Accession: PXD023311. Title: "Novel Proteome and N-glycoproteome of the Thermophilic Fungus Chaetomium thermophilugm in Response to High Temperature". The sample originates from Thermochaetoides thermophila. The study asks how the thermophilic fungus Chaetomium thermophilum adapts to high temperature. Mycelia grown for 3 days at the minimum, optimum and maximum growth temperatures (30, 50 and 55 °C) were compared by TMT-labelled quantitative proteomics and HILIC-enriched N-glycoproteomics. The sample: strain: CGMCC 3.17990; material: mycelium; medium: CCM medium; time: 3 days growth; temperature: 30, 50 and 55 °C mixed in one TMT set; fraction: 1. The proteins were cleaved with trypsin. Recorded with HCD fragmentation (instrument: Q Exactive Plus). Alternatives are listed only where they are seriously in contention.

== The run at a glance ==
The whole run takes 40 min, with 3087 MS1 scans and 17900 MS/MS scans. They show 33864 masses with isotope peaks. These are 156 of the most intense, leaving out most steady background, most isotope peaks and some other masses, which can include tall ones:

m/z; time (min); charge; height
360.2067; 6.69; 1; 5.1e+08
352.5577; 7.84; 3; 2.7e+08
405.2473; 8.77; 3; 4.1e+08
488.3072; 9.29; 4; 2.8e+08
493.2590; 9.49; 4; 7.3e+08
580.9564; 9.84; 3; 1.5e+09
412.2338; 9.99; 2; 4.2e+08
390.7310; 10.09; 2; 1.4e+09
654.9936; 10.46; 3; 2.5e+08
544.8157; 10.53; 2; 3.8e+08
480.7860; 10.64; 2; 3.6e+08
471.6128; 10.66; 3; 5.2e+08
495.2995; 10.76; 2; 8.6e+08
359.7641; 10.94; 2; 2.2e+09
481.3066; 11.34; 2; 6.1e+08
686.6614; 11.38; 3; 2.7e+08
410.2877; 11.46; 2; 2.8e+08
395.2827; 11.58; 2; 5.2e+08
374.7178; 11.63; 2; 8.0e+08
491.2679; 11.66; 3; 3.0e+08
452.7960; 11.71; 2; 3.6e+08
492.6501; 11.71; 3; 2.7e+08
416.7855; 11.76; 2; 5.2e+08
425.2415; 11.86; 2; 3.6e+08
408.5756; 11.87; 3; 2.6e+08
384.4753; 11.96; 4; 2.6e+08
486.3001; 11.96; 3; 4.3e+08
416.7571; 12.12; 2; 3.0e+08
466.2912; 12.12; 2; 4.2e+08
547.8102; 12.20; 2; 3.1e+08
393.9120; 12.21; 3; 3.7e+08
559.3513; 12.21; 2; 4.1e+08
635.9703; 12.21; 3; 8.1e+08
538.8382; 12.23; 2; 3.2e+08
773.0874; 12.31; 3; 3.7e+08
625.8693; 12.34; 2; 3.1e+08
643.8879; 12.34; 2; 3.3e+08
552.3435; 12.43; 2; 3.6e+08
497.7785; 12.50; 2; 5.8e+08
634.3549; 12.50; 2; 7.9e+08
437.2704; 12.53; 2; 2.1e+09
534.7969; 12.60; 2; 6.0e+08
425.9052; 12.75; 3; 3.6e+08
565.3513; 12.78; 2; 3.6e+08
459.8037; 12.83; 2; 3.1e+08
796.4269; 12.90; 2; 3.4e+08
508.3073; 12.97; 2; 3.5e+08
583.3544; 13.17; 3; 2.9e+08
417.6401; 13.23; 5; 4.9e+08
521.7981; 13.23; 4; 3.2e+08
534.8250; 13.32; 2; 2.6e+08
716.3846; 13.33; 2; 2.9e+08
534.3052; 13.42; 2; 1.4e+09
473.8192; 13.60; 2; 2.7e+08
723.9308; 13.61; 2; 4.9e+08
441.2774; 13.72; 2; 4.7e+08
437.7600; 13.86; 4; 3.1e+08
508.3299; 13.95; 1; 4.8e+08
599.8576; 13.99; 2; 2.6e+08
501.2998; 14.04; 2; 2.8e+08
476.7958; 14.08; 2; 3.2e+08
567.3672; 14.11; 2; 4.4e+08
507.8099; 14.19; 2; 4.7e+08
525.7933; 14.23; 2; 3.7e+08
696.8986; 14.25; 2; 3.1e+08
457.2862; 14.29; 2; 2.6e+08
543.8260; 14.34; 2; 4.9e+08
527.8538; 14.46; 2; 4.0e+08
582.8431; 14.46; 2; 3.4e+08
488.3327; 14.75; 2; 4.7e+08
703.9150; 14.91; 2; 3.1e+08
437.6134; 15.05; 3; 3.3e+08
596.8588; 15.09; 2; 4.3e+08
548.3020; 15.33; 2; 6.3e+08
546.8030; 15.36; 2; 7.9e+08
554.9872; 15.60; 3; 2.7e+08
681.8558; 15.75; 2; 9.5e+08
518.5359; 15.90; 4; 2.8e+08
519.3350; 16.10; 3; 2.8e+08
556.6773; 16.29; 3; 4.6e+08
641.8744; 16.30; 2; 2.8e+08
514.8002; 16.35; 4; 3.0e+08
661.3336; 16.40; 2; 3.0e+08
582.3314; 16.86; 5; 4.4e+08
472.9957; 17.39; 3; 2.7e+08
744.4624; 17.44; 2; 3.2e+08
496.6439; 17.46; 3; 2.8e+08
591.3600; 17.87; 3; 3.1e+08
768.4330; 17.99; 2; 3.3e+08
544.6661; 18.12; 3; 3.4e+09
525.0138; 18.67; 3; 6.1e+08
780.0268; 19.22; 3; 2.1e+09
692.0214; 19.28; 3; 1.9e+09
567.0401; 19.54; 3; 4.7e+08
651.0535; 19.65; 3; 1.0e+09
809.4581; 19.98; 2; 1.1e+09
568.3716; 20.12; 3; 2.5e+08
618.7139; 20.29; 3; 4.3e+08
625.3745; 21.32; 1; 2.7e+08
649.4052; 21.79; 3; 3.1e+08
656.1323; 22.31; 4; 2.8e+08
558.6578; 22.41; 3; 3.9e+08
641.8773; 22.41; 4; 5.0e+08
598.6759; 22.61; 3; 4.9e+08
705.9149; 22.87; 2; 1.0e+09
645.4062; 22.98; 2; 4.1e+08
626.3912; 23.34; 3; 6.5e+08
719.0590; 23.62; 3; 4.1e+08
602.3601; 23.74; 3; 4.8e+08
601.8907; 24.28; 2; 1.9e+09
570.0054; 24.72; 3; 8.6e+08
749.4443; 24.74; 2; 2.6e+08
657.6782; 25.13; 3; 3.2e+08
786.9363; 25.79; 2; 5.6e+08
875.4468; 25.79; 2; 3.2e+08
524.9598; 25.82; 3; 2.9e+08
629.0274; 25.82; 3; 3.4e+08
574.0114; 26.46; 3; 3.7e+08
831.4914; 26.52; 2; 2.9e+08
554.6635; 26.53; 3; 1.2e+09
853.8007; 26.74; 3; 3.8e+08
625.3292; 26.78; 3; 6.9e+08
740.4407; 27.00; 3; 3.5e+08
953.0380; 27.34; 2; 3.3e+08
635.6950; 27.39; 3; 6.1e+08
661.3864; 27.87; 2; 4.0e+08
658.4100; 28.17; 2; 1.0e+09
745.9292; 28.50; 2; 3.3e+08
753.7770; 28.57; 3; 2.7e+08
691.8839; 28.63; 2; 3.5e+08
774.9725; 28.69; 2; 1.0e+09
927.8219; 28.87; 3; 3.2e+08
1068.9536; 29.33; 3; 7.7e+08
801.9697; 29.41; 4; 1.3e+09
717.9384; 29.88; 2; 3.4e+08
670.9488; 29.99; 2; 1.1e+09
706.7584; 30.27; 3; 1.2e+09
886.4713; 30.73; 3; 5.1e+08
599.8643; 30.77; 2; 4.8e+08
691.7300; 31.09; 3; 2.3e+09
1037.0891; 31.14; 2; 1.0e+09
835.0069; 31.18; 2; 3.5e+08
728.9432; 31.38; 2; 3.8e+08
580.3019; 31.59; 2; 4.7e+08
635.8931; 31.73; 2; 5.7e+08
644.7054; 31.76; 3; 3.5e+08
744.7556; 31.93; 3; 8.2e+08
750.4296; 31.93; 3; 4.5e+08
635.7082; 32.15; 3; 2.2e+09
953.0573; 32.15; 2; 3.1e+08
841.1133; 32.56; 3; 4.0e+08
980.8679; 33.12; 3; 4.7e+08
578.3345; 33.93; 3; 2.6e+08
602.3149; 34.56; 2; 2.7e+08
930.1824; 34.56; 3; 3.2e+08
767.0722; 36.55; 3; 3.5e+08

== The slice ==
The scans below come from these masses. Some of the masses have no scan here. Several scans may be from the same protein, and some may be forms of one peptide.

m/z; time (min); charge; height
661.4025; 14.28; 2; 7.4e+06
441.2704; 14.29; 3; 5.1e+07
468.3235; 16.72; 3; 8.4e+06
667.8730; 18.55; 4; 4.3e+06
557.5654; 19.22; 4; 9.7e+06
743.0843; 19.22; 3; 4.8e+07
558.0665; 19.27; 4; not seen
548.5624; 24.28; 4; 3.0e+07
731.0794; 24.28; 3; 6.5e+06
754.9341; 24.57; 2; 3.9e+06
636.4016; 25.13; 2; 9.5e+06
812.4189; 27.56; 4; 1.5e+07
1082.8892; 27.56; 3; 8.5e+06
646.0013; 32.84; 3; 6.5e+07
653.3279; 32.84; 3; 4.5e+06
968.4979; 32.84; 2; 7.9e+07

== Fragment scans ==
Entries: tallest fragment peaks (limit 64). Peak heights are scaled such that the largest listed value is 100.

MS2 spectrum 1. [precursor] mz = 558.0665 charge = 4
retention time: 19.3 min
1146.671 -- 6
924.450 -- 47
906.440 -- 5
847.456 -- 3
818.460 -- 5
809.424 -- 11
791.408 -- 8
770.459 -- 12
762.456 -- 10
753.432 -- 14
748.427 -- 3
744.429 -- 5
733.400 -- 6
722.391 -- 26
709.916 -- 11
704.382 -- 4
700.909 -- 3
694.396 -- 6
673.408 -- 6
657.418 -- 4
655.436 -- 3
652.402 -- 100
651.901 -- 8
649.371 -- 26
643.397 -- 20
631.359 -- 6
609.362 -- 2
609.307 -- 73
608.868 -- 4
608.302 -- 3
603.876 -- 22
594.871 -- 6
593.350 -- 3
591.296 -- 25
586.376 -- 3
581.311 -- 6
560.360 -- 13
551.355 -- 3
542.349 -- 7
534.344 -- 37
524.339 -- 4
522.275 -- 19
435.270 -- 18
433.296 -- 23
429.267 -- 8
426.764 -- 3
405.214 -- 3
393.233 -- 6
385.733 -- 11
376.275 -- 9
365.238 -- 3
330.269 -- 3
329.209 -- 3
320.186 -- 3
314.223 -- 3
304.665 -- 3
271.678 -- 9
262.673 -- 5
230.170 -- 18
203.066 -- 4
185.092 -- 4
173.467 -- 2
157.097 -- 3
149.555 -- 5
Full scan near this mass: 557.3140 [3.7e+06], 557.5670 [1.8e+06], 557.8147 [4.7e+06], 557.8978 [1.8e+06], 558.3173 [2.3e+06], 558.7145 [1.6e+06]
Marked peaks:
- 157.10: int PS-CO
- 185.09: int PS
- 203.07: int SD
- 230.17: whole tag
- 365.24: a1
- 376.28: y1
- 393.23: b1
- 433.30: y2
- 435.27: y8³⁺
- 522.28: b2
- 524.34: int PSK(tmt)-H2O
- 534.34: y3
- 542.35: int PSK(tmt)
- 551.36: y6-H2O²⁺
- 560.36: y6²⁺
- 581.31: a3
- 586.38: int K(tmt)LD
- 591.30: b3-H2O
- 594.87: y7-H2O²⁺
- 603.88: y7²⁺
- 609.31: b3
- 631.36: y4-H2O
- 643.40: y8-H2O²⁺
- 649.37: y4
- 652.40: y8²⁺
- 655.44: int PSK(tmt)L
- 673.41: int SK(tmt)LD
- 694.40: a4
- 700.91: y9-H2O²⁺
- 704.38: b4-H2O
- 709.92: y9²⁺
- 722.39: b4
- 733.40: b9²⁺
- 744.43: y10-H2O²⁺
- 753.43: y10²⁺
- 762.46: y5
- 770.46: int PSK(tmt)LD
- 791.41: b5-H2O
- 809.42: b5
- 847.46: b11²⁺
- 906.44: b6-H2O
- 924.45: b6
First choice: (tmt)-YESLSDPSK(tmt)LDTGK(tmt) via the M+2 peak, probability 99%
Source protein: Heat shock protein hsp90-like protein (CTHT_0068330, G0SH15, Chaetomium thermophilum)

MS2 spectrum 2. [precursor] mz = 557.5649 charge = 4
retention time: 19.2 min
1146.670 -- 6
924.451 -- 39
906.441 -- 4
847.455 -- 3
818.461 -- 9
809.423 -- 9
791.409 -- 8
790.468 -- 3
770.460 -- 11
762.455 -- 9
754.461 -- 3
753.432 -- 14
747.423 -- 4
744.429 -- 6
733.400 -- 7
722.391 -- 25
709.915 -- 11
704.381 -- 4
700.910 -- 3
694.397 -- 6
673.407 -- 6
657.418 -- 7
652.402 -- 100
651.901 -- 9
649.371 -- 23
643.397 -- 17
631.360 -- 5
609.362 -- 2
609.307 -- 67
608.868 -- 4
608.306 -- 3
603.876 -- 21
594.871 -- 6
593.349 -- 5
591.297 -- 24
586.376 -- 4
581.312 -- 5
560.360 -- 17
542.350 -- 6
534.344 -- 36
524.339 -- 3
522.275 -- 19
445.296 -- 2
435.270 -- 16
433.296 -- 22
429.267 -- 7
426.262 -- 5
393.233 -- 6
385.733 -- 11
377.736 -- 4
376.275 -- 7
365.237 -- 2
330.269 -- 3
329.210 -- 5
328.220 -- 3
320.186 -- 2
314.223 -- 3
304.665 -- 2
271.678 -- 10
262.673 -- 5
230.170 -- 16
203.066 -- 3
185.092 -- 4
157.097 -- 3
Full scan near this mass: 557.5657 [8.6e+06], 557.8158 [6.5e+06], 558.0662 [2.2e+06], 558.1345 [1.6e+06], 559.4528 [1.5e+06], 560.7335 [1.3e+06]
Marked peaks:
- 157.10: int PS-CO
- 185.09: int PS
- 203.07: int SD
- 230.17: whole tag
- 365.24: a1
- 376.28: y1
- 393.23: b1
- 433.30: y2
- 435.27: y8³⁺
- 445.30: int SK(tmt)
- 522.28: b2
- 524.34: int PSK(tmt)-H2O
- 534.34: y3
- 542.35: int PSK(tmt)
- 560.36: y6²⁺
- 581.31: a3
- 586.38: int K(tmt)LD
- 591.30: b3-H2O
- 594.87: y7-H2O²⁺
- 603.88: y7²⁺
- 609.31: b3
- 631.36: y4-H2O
- 643.40: y8-H2O²⁺
- 649.37: y4
- 652.40: y8²⁺
- 673.41: int SK(tmt)LD
- 694.40: a4
- 700.91: y9-H2O²⁺
- 704.38: b4-H2O
- 709.92: y9²⁺
- 722.39: b4
- 733.40: b9²⁺
- 744.43: y10-H2O²⁺
- 753.43: y10²⁺
- 762.46: y5
- 770.46: int PSK(tmt)LD
- 791.41: b5-H2O
- 809.42: b5
- 847.46: b11²⁺
- 906.44: b6-H2O
- 924.45: b6
First choice: (tmt)-YESLSDPSK(tmt)LDTGK(tmt), probability 99%
Source protein: Heat shock protein hsp90-like protein (CTHT_0068330, G0SH15, Chaetomium thermophilum)
Looks chimeric with: (tmt)-SYLPGAPPPPSK(tmt), charge 3, m/z 556.99; its peaks: b3 593.35, b5 747.42, y5 754.46, b6 818.46

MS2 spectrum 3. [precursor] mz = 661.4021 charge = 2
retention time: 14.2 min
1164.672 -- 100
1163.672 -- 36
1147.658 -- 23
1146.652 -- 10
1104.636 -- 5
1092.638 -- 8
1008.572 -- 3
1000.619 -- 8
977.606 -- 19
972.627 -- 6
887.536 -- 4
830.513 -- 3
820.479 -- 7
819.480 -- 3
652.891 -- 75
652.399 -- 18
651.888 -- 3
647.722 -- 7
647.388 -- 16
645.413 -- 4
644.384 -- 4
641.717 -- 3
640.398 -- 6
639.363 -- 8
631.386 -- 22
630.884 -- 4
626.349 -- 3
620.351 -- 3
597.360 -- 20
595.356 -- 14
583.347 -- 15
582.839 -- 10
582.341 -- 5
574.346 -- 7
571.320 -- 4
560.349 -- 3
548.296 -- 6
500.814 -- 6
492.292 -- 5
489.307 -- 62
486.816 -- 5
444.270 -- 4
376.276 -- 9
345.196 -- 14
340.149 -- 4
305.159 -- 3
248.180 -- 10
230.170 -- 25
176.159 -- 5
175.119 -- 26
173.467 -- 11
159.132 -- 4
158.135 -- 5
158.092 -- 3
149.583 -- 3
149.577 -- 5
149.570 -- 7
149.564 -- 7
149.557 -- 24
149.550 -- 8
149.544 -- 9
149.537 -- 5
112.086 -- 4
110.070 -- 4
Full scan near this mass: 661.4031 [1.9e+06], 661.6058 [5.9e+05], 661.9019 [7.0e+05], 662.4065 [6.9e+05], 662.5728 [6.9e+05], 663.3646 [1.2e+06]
Marked peaks:
- 112.09: R-NH3 immonium
- 158.09: y1-NH3
- 175.12: y1
- 230.17: whole tag
- 305.16: y2-NH3
- 345.20: b1
- 444.27: b4²⁺
- 489.31: y6²⁺
- 492.29: y4
- 500.81: b5²⁺
- 574.35: b6²⁺
- 620.35: y5
- 652.40: precursor-H2O²⁺
- 652.89: precursor-NH3²⁺
- 830.51: b3
- 887.54: b4
- 972.63: a5
- 977.61: y6
- 1000.62: b5
First choice: (tmt)-DK(tmt)QGIFR, probability 99%
Source protein: Xylosidase-like protein (CTHT_0011440, G0S0W1, Chaetomium thermophilum)

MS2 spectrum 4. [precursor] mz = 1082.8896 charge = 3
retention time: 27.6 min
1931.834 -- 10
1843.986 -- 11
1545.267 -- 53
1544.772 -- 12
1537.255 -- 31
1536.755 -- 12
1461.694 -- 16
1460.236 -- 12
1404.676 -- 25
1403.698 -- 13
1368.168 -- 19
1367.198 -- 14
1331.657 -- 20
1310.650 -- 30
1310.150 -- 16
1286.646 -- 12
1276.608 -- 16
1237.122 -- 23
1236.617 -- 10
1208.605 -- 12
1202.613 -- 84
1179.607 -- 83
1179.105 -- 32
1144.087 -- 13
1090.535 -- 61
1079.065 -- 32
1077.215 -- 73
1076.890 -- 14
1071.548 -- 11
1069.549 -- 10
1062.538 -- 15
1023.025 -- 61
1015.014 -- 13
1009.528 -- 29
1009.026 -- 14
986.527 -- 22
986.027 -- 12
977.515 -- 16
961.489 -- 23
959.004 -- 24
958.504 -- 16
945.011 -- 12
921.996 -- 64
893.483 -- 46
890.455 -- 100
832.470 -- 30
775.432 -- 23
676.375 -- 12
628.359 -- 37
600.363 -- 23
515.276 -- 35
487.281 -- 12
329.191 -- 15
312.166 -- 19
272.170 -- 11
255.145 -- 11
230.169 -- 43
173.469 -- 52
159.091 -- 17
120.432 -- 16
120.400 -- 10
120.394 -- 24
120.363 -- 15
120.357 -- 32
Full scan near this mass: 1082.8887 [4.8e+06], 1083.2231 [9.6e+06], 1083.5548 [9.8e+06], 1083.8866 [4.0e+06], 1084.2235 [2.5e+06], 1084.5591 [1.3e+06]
Marked peaks:
- 159.09: W immonium
- 230.17: whole tag
- 255.15: y2-NH3
- 272.17: y2
- 312.17: y3-NH3
- 329.19: y3
- 487.28: a3
- 515.28: b3
- 600.36: a4
- 628.36: b4
- 676.38: y6
- 775.43: b5
- 832.47: y8
- 890.46: b6
- 893.48: y15²⁺
- 922.00: y16²⁺
- 958.50: b13²⁺
- 959.00: b13²⁺+i
- 961.49: b7
- 977.52: y17-NH3²⁺
- 986.03: y17²⁺
- 986.53: y17²⁺+i
- 1023.03: b14²⁺
- 1062.54: b15-H2O²⁺
- 1071.55: b15²⁺
- 1076.89: precursor-H2O³⁺
- 1077.22: precursor-NH3³⁺
- 1079.07: y18²⁺
- 1090.54: b8
- 1179.11: y20²⁺
- 1179.61: y20²⁺+i
- 1202.61: y12
- 1236.62: b19²⁺
- 1237.12: b19²⁺+i
- 1276.61: b9
- 1310.15: y22²⁺
- 1310.65: y22²⁺+i
- 1331.66: y13
- 1404.68: b10
- 1461.69: b11
First choice: (tmt)-GNNIFDAEWQGPK(tmt)EPSGEGVYALGPR, probability 99%
Source protein: Xylosidase-like protein (CTHT_0011440, G0S0W1, Chaetomium thermophilum)

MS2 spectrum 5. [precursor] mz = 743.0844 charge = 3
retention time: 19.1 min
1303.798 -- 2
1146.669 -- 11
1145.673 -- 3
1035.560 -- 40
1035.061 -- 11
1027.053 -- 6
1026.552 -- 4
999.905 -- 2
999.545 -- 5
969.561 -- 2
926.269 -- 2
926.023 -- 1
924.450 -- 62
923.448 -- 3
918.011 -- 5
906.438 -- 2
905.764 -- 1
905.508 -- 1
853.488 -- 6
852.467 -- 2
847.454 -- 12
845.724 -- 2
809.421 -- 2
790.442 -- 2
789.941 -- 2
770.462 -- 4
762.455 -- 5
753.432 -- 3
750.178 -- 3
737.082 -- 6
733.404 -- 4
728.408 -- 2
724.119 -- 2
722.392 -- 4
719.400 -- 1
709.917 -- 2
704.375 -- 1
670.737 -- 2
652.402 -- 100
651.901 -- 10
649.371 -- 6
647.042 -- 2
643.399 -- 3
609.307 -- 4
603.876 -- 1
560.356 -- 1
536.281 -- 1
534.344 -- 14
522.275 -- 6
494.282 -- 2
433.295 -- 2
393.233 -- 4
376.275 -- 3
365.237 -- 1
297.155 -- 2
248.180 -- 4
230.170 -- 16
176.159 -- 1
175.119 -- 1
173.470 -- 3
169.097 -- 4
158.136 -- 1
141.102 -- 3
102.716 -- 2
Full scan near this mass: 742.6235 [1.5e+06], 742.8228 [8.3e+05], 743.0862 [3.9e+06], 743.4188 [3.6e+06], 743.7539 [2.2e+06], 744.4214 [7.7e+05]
Same neutral mass as scan 2, in a different charge state and at about the same time. Shared peaks include that scan's y3, y4, y5, y6²⁺, y7²⁺, y8²⁺, y9²⁺ and y10²⁺.
Marked peaks:
- 230.17: whole tag
- 365.24: a1
- 376.28: y1
- 393.23: b1
- 433.30: y2
- 494.28: a2
- 522.28: b2
- 534.34: y3
- 560.36: y6²⁺
- 603.88: y7²⁺
- 609.31: b3
- 643.40: y8-H2O²⁺
- 649.37: y4
- 652.40: y8²⁺
- 704.38: b4-H2O
- 709.92: y9²⁺
- 722.39: b4
- 733.40: b9²⁺
- 737.08: precursor-H2O³⁺
- 753.43: y10²⁺
- 762.46: y5
- 770.46: int PSK(tmt)LD
- 789.94: b10²⁺
- 790.44: b10²⁺+i
- 809.42: b5
- 847.45: b11²⁺
- 853.49: y12²⁺
- 906.44: b6-H2O
- 918.01: y13²⁺
- 924.45: b6
- 1303.80: y8
First choice: (tmt)-YESLSDPSK(tmt)LDTGK(tmt), probability 99%
Source protein: Heat shock protein hsp90-like protein (CTHT_0068330, G0SH15, Chaetomium thermophilum)

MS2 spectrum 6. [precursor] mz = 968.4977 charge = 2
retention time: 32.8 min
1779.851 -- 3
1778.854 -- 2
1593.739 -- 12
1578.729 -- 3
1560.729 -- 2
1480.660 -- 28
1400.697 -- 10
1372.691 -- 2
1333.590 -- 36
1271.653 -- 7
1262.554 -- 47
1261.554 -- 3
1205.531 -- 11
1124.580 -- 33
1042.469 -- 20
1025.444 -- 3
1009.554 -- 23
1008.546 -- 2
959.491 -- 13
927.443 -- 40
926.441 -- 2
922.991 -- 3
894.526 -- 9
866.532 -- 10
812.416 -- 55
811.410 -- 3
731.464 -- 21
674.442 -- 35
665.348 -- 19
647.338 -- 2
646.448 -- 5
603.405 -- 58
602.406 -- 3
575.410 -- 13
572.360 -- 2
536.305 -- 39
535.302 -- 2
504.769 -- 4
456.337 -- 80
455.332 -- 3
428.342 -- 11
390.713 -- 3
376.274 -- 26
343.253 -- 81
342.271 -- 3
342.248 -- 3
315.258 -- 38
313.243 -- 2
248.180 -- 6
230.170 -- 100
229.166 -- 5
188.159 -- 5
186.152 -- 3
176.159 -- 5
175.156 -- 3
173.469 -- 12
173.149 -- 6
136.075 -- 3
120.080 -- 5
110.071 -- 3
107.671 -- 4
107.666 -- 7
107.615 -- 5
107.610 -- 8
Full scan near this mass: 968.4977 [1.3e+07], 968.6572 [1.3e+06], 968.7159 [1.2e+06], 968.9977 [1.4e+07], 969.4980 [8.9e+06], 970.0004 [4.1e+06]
Marked peaks:
- 120.08: F immonium
- 136.08: Y immonium
- 230.17: whole tag
- 315.26: a1
- 343.25: b1
- 376.27: y1
- 428.34: a2
- 456.34: b2
- 536.31: y2
- 575.41: a3
- 603.41: b3
- 646.45: a4
- 647.34: y3-H2O
- 665.35: y3
- 674.44: b4
- 731.46: b5
- 812.42: y4
- 866.53: a6
- 894.53: b6
- 927.44: y5
- 959.49: precursor-H2O²⁺
- 1009.55: b7
- 1025.44: y6-NH3
- 1042.47: y6
- 1124.58: b8
- 1205.53: y7
- 1262.55: y8
- 1271.65: b9
- 1333.59: y9
- 1372.69: a10
- 1400.70: b10
- 1480.66: y10
- 1560.73: b11
- 1593.74: y11
First choice: (tmt)-LLFAGYDDFEC(cam)K(tmt), probability 99%
Source protein: G protein beta subunit-like protein (CTHT_0026600, G0S6L1, Chaetomium thermophilum)

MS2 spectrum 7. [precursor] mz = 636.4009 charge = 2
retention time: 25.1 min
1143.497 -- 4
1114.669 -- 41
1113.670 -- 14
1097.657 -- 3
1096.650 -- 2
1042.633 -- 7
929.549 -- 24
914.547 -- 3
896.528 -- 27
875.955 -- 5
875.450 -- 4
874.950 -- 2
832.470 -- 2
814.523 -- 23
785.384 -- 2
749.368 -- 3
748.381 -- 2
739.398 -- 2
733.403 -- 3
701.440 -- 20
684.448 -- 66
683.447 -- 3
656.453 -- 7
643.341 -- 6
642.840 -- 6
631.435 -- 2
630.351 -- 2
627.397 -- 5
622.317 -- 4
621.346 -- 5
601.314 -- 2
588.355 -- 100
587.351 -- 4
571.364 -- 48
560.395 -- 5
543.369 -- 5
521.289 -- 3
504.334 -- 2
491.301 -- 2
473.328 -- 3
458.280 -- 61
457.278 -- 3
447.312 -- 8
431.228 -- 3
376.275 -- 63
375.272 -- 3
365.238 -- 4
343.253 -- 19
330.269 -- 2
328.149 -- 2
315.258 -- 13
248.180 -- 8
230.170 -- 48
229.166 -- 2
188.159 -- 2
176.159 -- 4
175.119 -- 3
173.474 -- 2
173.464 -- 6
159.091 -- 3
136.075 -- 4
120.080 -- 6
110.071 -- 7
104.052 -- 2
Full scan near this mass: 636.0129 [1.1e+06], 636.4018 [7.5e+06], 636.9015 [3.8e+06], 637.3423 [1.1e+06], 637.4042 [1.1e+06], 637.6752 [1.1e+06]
Marked peaks:
- 230.17: whole tag
- 315.26: a1
- 343.25: b1
- 376.28: y1
- 458.28: b2
- 491.30: y2
- 543.37: a3
- 571.36: b3
- 588.36: y3
- 627.40: precursor-H2O²⁺
- 656.45: a4
- 684.45: b4
- 701.44: y4
- 814.52: y5
- 896.53: b6
- 929.55: y6
First choice: (tmt)-IDIIPDK(tmt), probability 99%
Source protein: Heat shock protein hsp90-like protein (CTHT_0068330, G0SH15, Chaetomium thermophilum)

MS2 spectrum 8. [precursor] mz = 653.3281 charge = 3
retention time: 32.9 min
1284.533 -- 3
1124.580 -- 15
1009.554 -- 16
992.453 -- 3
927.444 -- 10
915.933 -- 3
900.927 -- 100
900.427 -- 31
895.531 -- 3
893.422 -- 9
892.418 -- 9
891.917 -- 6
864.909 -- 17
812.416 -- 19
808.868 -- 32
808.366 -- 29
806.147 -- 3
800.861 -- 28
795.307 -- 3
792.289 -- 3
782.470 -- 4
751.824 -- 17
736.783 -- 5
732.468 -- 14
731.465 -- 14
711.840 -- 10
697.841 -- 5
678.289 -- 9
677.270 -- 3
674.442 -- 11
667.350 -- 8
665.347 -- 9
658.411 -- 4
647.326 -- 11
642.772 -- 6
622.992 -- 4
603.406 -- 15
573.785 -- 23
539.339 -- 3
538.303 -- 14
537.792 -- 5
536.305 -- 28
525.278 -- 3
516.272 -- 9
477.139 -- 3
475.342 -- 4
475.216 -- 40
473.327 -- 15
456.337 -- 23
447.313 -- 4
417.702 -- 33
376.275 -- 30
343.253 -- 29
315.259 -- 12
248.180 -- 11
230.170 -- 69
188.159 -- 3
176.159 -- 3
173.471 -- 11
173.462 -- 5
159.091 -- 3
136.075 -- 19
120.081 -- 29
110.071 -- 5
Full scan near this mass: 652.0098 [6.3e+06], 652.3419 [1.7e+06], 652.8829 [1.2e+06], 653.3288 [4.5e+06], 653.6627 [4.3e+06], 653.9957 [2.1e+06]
Against scan 6, this peptide measures about 21.98 Da heavier. Recurring here: that scan's b3, b4, b5, b7, y1, y2, y3 and y4. Shifted by that mass: scan 6's y8 to 1284.53.
Marked peaks:
- 120.08: F immonium
- 136.08: Y immonium
- 230.17: whole tag
- 315.26: a1
- 343.25: b1
- 376.28: y1
- 456.34: b2
- 475.22: y5²⁺
- 536.31: y2
- 603.41: b3
- 642.77: y8²⁺
- 647.33: precursor-H2O³⁺
- 665.35: y3
- 674.44: b4
- 678.29: y9²⁺
- 731.47: b5
- 751.82: y10²⁺
- 808.37: y11²⁺
- 808.87: y11²⁺+i
- 812.42: y4
- 1009.55: b7
- 1284.53: y8
First choice: (tmt)-LLFAGYDDFEC(cam)K(tmt) plus a sodium ion in place of a proton (+21.982 Da), site not determined, probability 90%
Source protein: G protein beta subunit-like protein (CTHT_0026600, G0S6L1, Chaetomium thermophilum)

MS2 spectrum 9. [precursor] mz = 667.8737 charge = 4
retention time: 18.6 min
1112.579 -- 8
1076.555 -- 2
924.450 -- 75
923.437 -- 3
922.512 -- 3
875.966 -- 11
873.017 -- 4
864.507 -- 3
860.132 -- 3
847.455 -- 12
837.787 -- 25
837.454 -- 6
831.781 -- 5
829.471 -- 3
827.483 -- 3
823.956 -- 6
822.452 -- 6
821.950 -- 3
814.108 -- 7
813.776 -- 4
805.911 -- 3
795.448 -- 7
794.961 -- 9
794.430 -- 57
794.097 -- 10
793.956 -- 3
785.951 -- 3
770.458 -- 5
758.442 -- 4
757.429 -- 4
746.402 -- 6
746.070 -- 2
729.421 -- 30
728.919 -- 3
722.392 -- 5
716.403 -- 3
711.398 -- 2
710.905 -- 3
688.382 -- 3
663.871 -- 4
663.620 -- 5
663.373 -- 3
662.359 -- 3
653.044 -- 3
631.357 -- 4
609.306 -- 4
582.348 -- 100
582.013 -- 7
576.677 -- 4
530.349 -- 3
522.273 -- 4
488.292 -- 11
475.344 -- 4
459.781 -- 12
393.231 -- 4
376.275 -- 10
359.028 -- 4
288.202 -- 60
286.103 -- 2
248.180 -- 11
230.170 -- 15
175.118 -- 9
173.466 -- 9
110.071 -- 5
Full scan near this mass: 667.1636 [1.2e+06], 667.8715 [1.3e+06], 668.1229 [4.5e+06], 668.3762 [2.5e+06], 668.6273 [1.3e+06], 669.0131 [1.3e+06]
Compared with scan 5, this peptide measures about 441.23 Da heavier. Recurring here: scan 5's b1, b2, b3, b4, b6 and b11²⁺. Moved by the same mass, divided by the ion's charge: scan 5's y8²⁺ to 873.02 (y11²⁺ here).
Marked peaks:
- 175.12: y1
- 230.17: whole tag
- 288.20: y2
- 393.23: b1
- 488.29: y6²⁺
- 522.27: b2
- 582.35: y11³⁺
- 609.31: b3
- 631.36: int DTGK(tmt)
- 663.37: precursor-H2O⁴⁺
- 663.62: precursor-NH3⁴⁺
- 663.87: precursor-NH3⁴⁺+i
- 688.38: int TGK(tmt)D(cam)
- 716.40: y15³⁺
- 722.39: b4
- 770.46: int PSK(tmt)LD
- 794.43: b15³⁺
- 847.46: b11²⁺
- 864.51: y11-NH3²⁺
- 873.02: y11²⁺
- 924.45: b6
First choice: (tmt)-YESLSDPSK(tmt)LDTGK(tmt)D(cam)LR, probability 50%; or (tmt)-YESLSDPSK(tmt)LD(cam)TGK(tmt)DLR, probability 20%
Same sequence; the site is what is uncertain.
Source protein: Heat shock protein hsp90-like protein (CTHT_0068330, G0SH15, Chaetomium thermophilum), if the peptide is right

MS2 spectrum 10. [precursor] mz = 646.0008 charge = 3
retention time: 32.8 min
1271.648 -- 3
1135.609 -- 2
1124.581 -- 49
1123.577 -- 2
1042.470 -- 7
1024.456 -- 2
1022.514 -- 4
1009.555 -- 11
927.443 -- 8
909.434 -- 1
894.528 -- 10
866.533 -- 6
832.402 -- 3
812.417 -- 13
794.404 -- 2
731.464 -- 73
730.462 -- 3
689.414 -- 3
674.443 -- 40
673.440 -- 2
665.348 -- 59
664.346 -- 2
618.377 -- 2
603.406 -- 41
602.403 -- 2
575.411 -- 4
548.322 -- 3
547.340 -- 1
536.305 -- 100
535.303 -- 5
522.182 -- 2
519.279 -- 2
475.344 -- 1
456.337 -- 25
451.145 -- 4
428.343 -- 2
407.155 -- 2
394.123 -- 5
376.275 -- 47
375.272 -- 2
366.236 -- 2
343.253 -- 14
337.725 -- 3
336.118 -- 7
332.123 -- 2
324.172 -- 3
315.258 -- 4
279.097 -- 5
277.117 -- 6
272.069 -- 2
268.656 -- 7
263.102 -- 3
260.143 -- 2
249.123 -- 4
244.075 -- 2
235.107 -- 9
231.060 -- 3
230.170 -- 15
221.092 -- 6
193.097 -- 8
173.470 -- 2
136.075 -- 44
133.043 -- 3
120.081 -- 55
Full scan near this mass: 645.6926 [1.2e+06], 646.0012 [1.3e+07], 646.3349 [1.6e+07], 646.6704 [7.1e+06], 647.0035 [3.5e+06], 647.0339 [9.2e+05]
The same neutral mass as scan 6, at another charge and at about the same time. Shared peaks include that scan's b8, b9, y1, y2, y3, y4, y5 and y6.
Marked peaks:
- 120.08: F immonium
- 133.04: C(cam) immonium
- 136.08: Y immonium
- 193.10: int GY-CO
- 221.09: int GY
- 230.17: whole tag
- 231.06: int DD
- 235.11: int DF-CO
- 249.12: int FE-CO
- 260.14: y2-NH3²⁺
- 263.10: int DF
- 268.66: y2²⁺
- 277.12: int FE
- 279.10: int YD
- 315.26: a1
- 324.17: y3-H2O²⁺
- 336.12: int GYD
- 343.25: b1
- 376.28: y1
- 394.12: int YDD
- 407.16: int AGYD
- 428.34: a2
- 451.15: int GYDD
- 456.34: b2
- 519.28: y2-NH3
- 536.31: y2
- 575.41: a3
- 603.41: b3
- 665.35: y3
- 674.44: b4
- 731.46: b5
- 794.40: y4-H2O
- 812.42: y4
- 866.53: a6
- 894.53: b6
- 909.43: y5-H2O
- 927.44: y5
- 1009.56: b7
- 1024.46: y6-H2O
- 1042.47: y6
- 1124.58: b8
- 1271.65: b9
First choice: (tmt)-LLFAGYDDFEC(cam)K(tmt), probability 99%
Source protein: G protein beta subunit-like protein (CTHT_0026600, G0S6L1, Chaetomium thermophilum)

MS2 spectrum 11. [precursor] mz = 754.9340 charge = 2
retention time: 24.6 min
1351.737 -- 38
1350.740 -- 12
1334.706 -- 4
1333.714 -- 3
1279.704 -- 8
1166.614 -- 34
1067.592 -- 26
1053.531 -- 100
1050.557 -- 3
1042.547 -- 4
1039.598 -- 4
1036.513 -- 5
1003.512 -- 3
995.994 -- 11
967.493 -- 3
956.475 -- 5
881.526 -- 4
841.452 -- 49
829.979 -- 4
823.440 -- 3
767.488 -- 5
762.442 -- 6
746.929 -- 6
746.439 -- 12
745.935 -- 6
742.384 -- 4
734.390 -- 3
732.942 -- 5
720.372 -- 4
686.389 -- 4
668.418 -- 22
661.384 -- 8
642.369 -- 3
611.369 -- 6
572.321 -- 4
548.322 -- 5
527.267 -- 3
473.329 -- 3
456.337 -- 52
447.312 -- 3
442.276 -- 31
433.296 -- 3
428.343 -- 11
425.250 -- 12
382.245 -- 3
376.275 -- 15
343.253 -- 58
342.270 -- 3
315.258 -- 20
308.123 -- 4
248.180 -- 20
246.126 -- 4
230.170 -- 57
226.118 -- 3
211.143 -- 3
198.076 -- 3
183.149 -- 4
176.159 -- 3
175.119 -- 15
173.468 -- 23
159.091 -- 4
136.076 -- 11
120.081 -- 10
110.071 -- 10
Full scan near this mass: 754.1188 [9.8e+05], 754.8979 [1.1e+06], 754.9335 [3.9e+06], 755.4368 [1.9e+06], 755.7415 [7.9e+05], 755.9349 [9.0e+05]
Marked peaks:
- 175.12: y1
- 183.15: int IP-CO
- 211.14: int IP
- 230.17: whole tag
- 315.26: a1
- 343.25: b1
- 425.25: y4-NH3
- 428.34: a2
- 442.28: y4
- 456.34: b2
- 527.27: y10²⁺
- 668.42: b4
- 742.38: y7
- 745.94: precursor-H2O²⁺
- 767.49: b5
- 823.44: y8-H2O
- 841.45: y8
- 881.53: b6
- 956.48: y9
- 1036.51: y10-NH3
- 1039.60: a8
- 1050.56: b8-NH3
- 1053.53: y10
- 1067.59: b8
- 1166.61: y11
First choice: (tmt)-IIPDVNGEPLGR, probability 99%
Source protein: Heat shock protein hsp90-like protein (CTHT_0068330, G0SH15, Chaetomium thermophilum)

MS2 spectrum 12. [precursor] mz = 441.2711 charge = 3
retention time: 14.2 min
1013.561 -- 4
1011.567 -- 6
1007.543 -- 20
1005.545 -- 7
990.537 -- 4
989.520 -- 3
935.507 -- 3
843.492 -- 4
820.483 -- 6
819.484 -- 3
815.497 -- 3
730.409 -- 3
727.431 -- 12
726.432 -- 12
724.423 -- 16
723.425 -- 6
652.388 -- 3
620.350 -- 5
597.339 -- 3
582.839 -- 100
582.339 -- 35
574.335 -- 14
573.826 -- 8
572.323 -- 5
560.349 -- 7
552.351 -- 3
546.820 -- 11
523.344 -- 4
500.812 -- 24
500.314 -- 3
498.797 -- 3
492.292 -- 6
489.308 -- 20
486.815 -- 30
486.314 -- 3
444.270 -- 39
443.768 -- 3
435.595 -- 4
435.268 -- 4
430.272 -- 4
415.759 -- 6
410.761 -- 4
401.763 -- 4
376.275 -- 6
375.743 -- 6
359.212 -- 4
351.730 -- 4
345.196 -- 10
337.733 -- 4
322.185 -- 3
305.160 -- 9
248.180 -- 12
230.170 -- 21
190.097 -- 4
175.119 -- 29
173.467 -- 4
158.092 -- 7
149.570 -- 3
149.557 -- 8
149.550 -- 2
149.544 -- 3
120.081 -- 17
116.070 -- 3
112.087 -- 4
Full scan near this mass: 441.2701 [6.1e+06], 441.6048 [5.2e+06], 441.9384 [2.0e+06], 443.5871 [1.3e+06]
Same neutral mass as scan 3, at another charge and at about the same time. Recurring here: scan 3's b1, b4²⁺, b5²⁺, y1, y4, y5 and y6²⁺.
Marked peaks:
- 112.09: R-NH3 immonium
- 120.08: F immonium
- 158.09: y1-NH3
- 175.12: y1
- 230.17: whole tag
- 305.16: y2-NH3
- 322.19: y2
- 345.20: b1
- 351.73: b2²⁺
- 415.76: b3²⁺
- 435.27: y3
- 435.60: precursor-NH3³⁺
- 444.27: b4²⁺
- 489.31: y6²⁺
- 492.29: y4
- 500.81: b5²⁺
- 620.35: y5
First choice: (tmt)-DK(tmt)QGIFR, probability 99%
Source protein: Xylosidase-like protein (CTHT_0011440, G0S0W1, Chaetomium thermophilum)

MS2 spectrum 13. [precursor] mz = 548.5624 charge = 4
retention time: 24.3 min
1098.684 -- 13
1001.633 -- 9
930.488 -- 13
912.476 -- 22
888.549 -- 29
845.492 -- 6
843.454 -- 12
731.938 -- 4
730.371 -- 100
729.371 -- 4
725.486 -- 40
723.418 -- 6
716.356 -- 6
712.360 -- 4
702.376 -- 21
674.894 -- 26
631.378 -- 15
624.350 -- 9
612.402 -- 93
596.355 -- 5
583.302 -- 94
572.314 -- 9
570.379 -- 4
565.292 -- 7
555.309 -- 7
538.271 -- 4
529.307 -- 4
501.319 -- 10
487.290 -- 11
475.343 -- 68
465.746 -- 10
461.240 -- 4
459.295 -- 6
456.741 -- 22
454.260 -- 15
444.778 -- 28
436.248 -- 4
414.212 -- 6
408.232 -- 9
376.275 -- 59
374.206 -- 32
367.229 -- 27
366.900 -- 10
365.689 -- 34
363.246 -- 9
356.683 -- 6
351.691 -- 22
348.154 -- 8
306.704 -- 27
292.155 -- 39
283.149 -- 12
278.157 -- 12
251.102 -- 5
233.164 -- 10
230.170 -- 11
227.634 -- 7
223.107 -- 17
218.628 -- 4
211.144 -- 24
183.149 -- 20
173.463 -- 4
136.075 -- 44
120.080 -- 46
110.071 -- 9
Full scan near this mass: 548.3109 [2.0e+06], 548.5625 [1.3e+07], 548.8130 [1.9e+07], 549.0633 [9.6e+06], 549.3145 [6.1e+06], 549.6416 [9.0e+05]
Marked peaks:
- 110.07: H immonium
- 120.08: F immonium
- 136.08: Y immonium
- 183.15: int PI-CO
- 211.14: int PI
- 218.63: b2-H2O²⁺
- 223.11: int SY-CO
- 227.63: b2²⁺
- 230.17: whole tag
- 251.10: int SY
- 283.15: b3-H2O²⁺
- 292.16: b3²⁺
- 306.70: y3²⁺
- 348.15: int SYP
- 356.68: b4-H2O²⁺
- 363.25: y4²⁺
- 365.69: b4²⁺
- 366.90: y7³⁺
- 367.23: b1
- 374.21: int YPI
- 376.28: y1
- 414.21: int YLH
- 436.25: b2-H2O
- 444.78: y5²⁺
- 454.26: b2
- 456.74: b6-H2O²⁺
- 461.24: int ISYP
- 465.75: b6²⁺
- 475.34: y2
- 487.29: int PIYL
- 501.32: y6²⁺
- 538.27: b7-H2O²⁺
- 555.31: a3
- 565.29: b3-H2O
- 583.30: b3
- 612.40: y3
- 624.35: int PIYLH
- 631.38: y8²⁺
- 674.89: y9²⁺
- 702.38: a4
- 712.36: b4-H2O
- 723.42: int PIYLHV
- 725.49: y4
- 730.37: b4
- 843.45: b5
- 888.55: y5
- 912.48: b6-H2O
- 930.49: b6
- 1001.63: y6
- 1098.68: y7
First choice: (tmt)-HSEFISYPIYLHVK(tmt), probability 99%
Source protein: Heat shock protein hsp90-like protein (CTHT_0068330, G0SH15, Chaetomium thermophilum)

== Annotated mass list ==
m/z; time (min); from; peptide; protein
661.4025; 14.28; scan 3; (tmt)-DK(tmt)QGIFR; Xylosidase-like protein (G0S0W1)
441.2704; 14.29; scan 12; (tmt)-DK(tmt)QGIFR; Xylosidase-like protein (G0S0W1)
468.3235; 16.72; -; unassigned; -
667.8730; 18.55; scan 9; (tmt)-YESLSDPSK(tmt)LDTGK(tmt)D(cam)LR (uncertain); Heat shock protein hsp90-like protein (G0SH15), if the peptide is right
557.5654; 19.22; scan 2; (tmt)-YESLSDPSK(tmt)LDTGK(tmt); Heat shock protein hsp90-like protein (G0SH15)
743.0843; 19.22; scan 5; (tmt)-YESLSDPSK(tmt)LDTGK(tmt); Heat shock protein hsp90-like protein (G0SH15)
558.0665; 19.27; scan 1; (tmt)-YESLSDPSK(tmt)LDTGK(tmt) via the M+2 peak; Heat shock protein hsp90-like protein (G0SH15)
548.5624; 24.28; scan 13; (tmt)-HSEFISYPIYLHVK(tmt); Heat shock protein hsp90-like protein (G0SH15)
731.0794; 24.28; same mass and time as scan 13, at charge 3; (tmt)-HSEFISYPIYLHVK(tmt); Heat shock protein hsp90-like protein (G0SH15)
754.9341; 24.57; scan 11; (tmt)-IIPDVNGEPLGR; Heat shock protein hsp90-like protein (G0SH15)
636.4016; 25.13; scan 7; (tmt)-IDIIPDK(tmt); Heat shock protein hsp90-like protein (G0SH15)
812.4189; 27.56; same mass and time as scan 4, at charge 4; (tmt)-GNNIFDAEWQGPK(tmt)EPSGEGVYALGPR; Xylosidase-like protein (G0S0W1)
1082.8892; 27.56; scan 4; (tmt)-GNNIFDAEWQGPK(tmt)EPSGEGVYALGPR; Xylosidase-like protein (G0S0W1)
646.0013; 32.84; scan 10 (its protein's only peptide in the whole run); (tmt)-LLFAGYDDFEC(cam)K(tmt); G protein beta subunit-like protein (G0S6L1) (rests on one peptide)
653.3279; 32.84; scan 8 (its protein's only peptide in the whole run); (tmt)-LLFAGYDDFEC(cam)K(tmt) plus a sodium ion in place of a proton (+21.982 Da), site not determined; G protein beta subunit-like protein (G0S6L1) (rests on one peptide)
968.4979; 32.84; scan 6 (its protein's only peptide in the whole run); (tmt)-LLFAGYDDFEC(cam)K(tmt); G protein beta subunit-like protein (G0S6L1) (rests on one peptide)

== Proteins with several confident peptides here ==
- Scans 1, 2, 5, 7, 11 and 13: 4 peptides of Heat shock protein hsp90-like protein (CTHT_0068330, G0SH15, Chaetomium thermophilum). These scans cover residues 48-61, 65-71, 159-170 and 198-211 of its 709 residues. Scan 9 may belong here too.
- Scans 3, 4 and 12: 2 peptides of Xylosidase-like protein (CTHT_0011440, G0S0W1, Chaetomium thermophilum). These scans cover residues 101-107 and 163-188 of its 327 residues.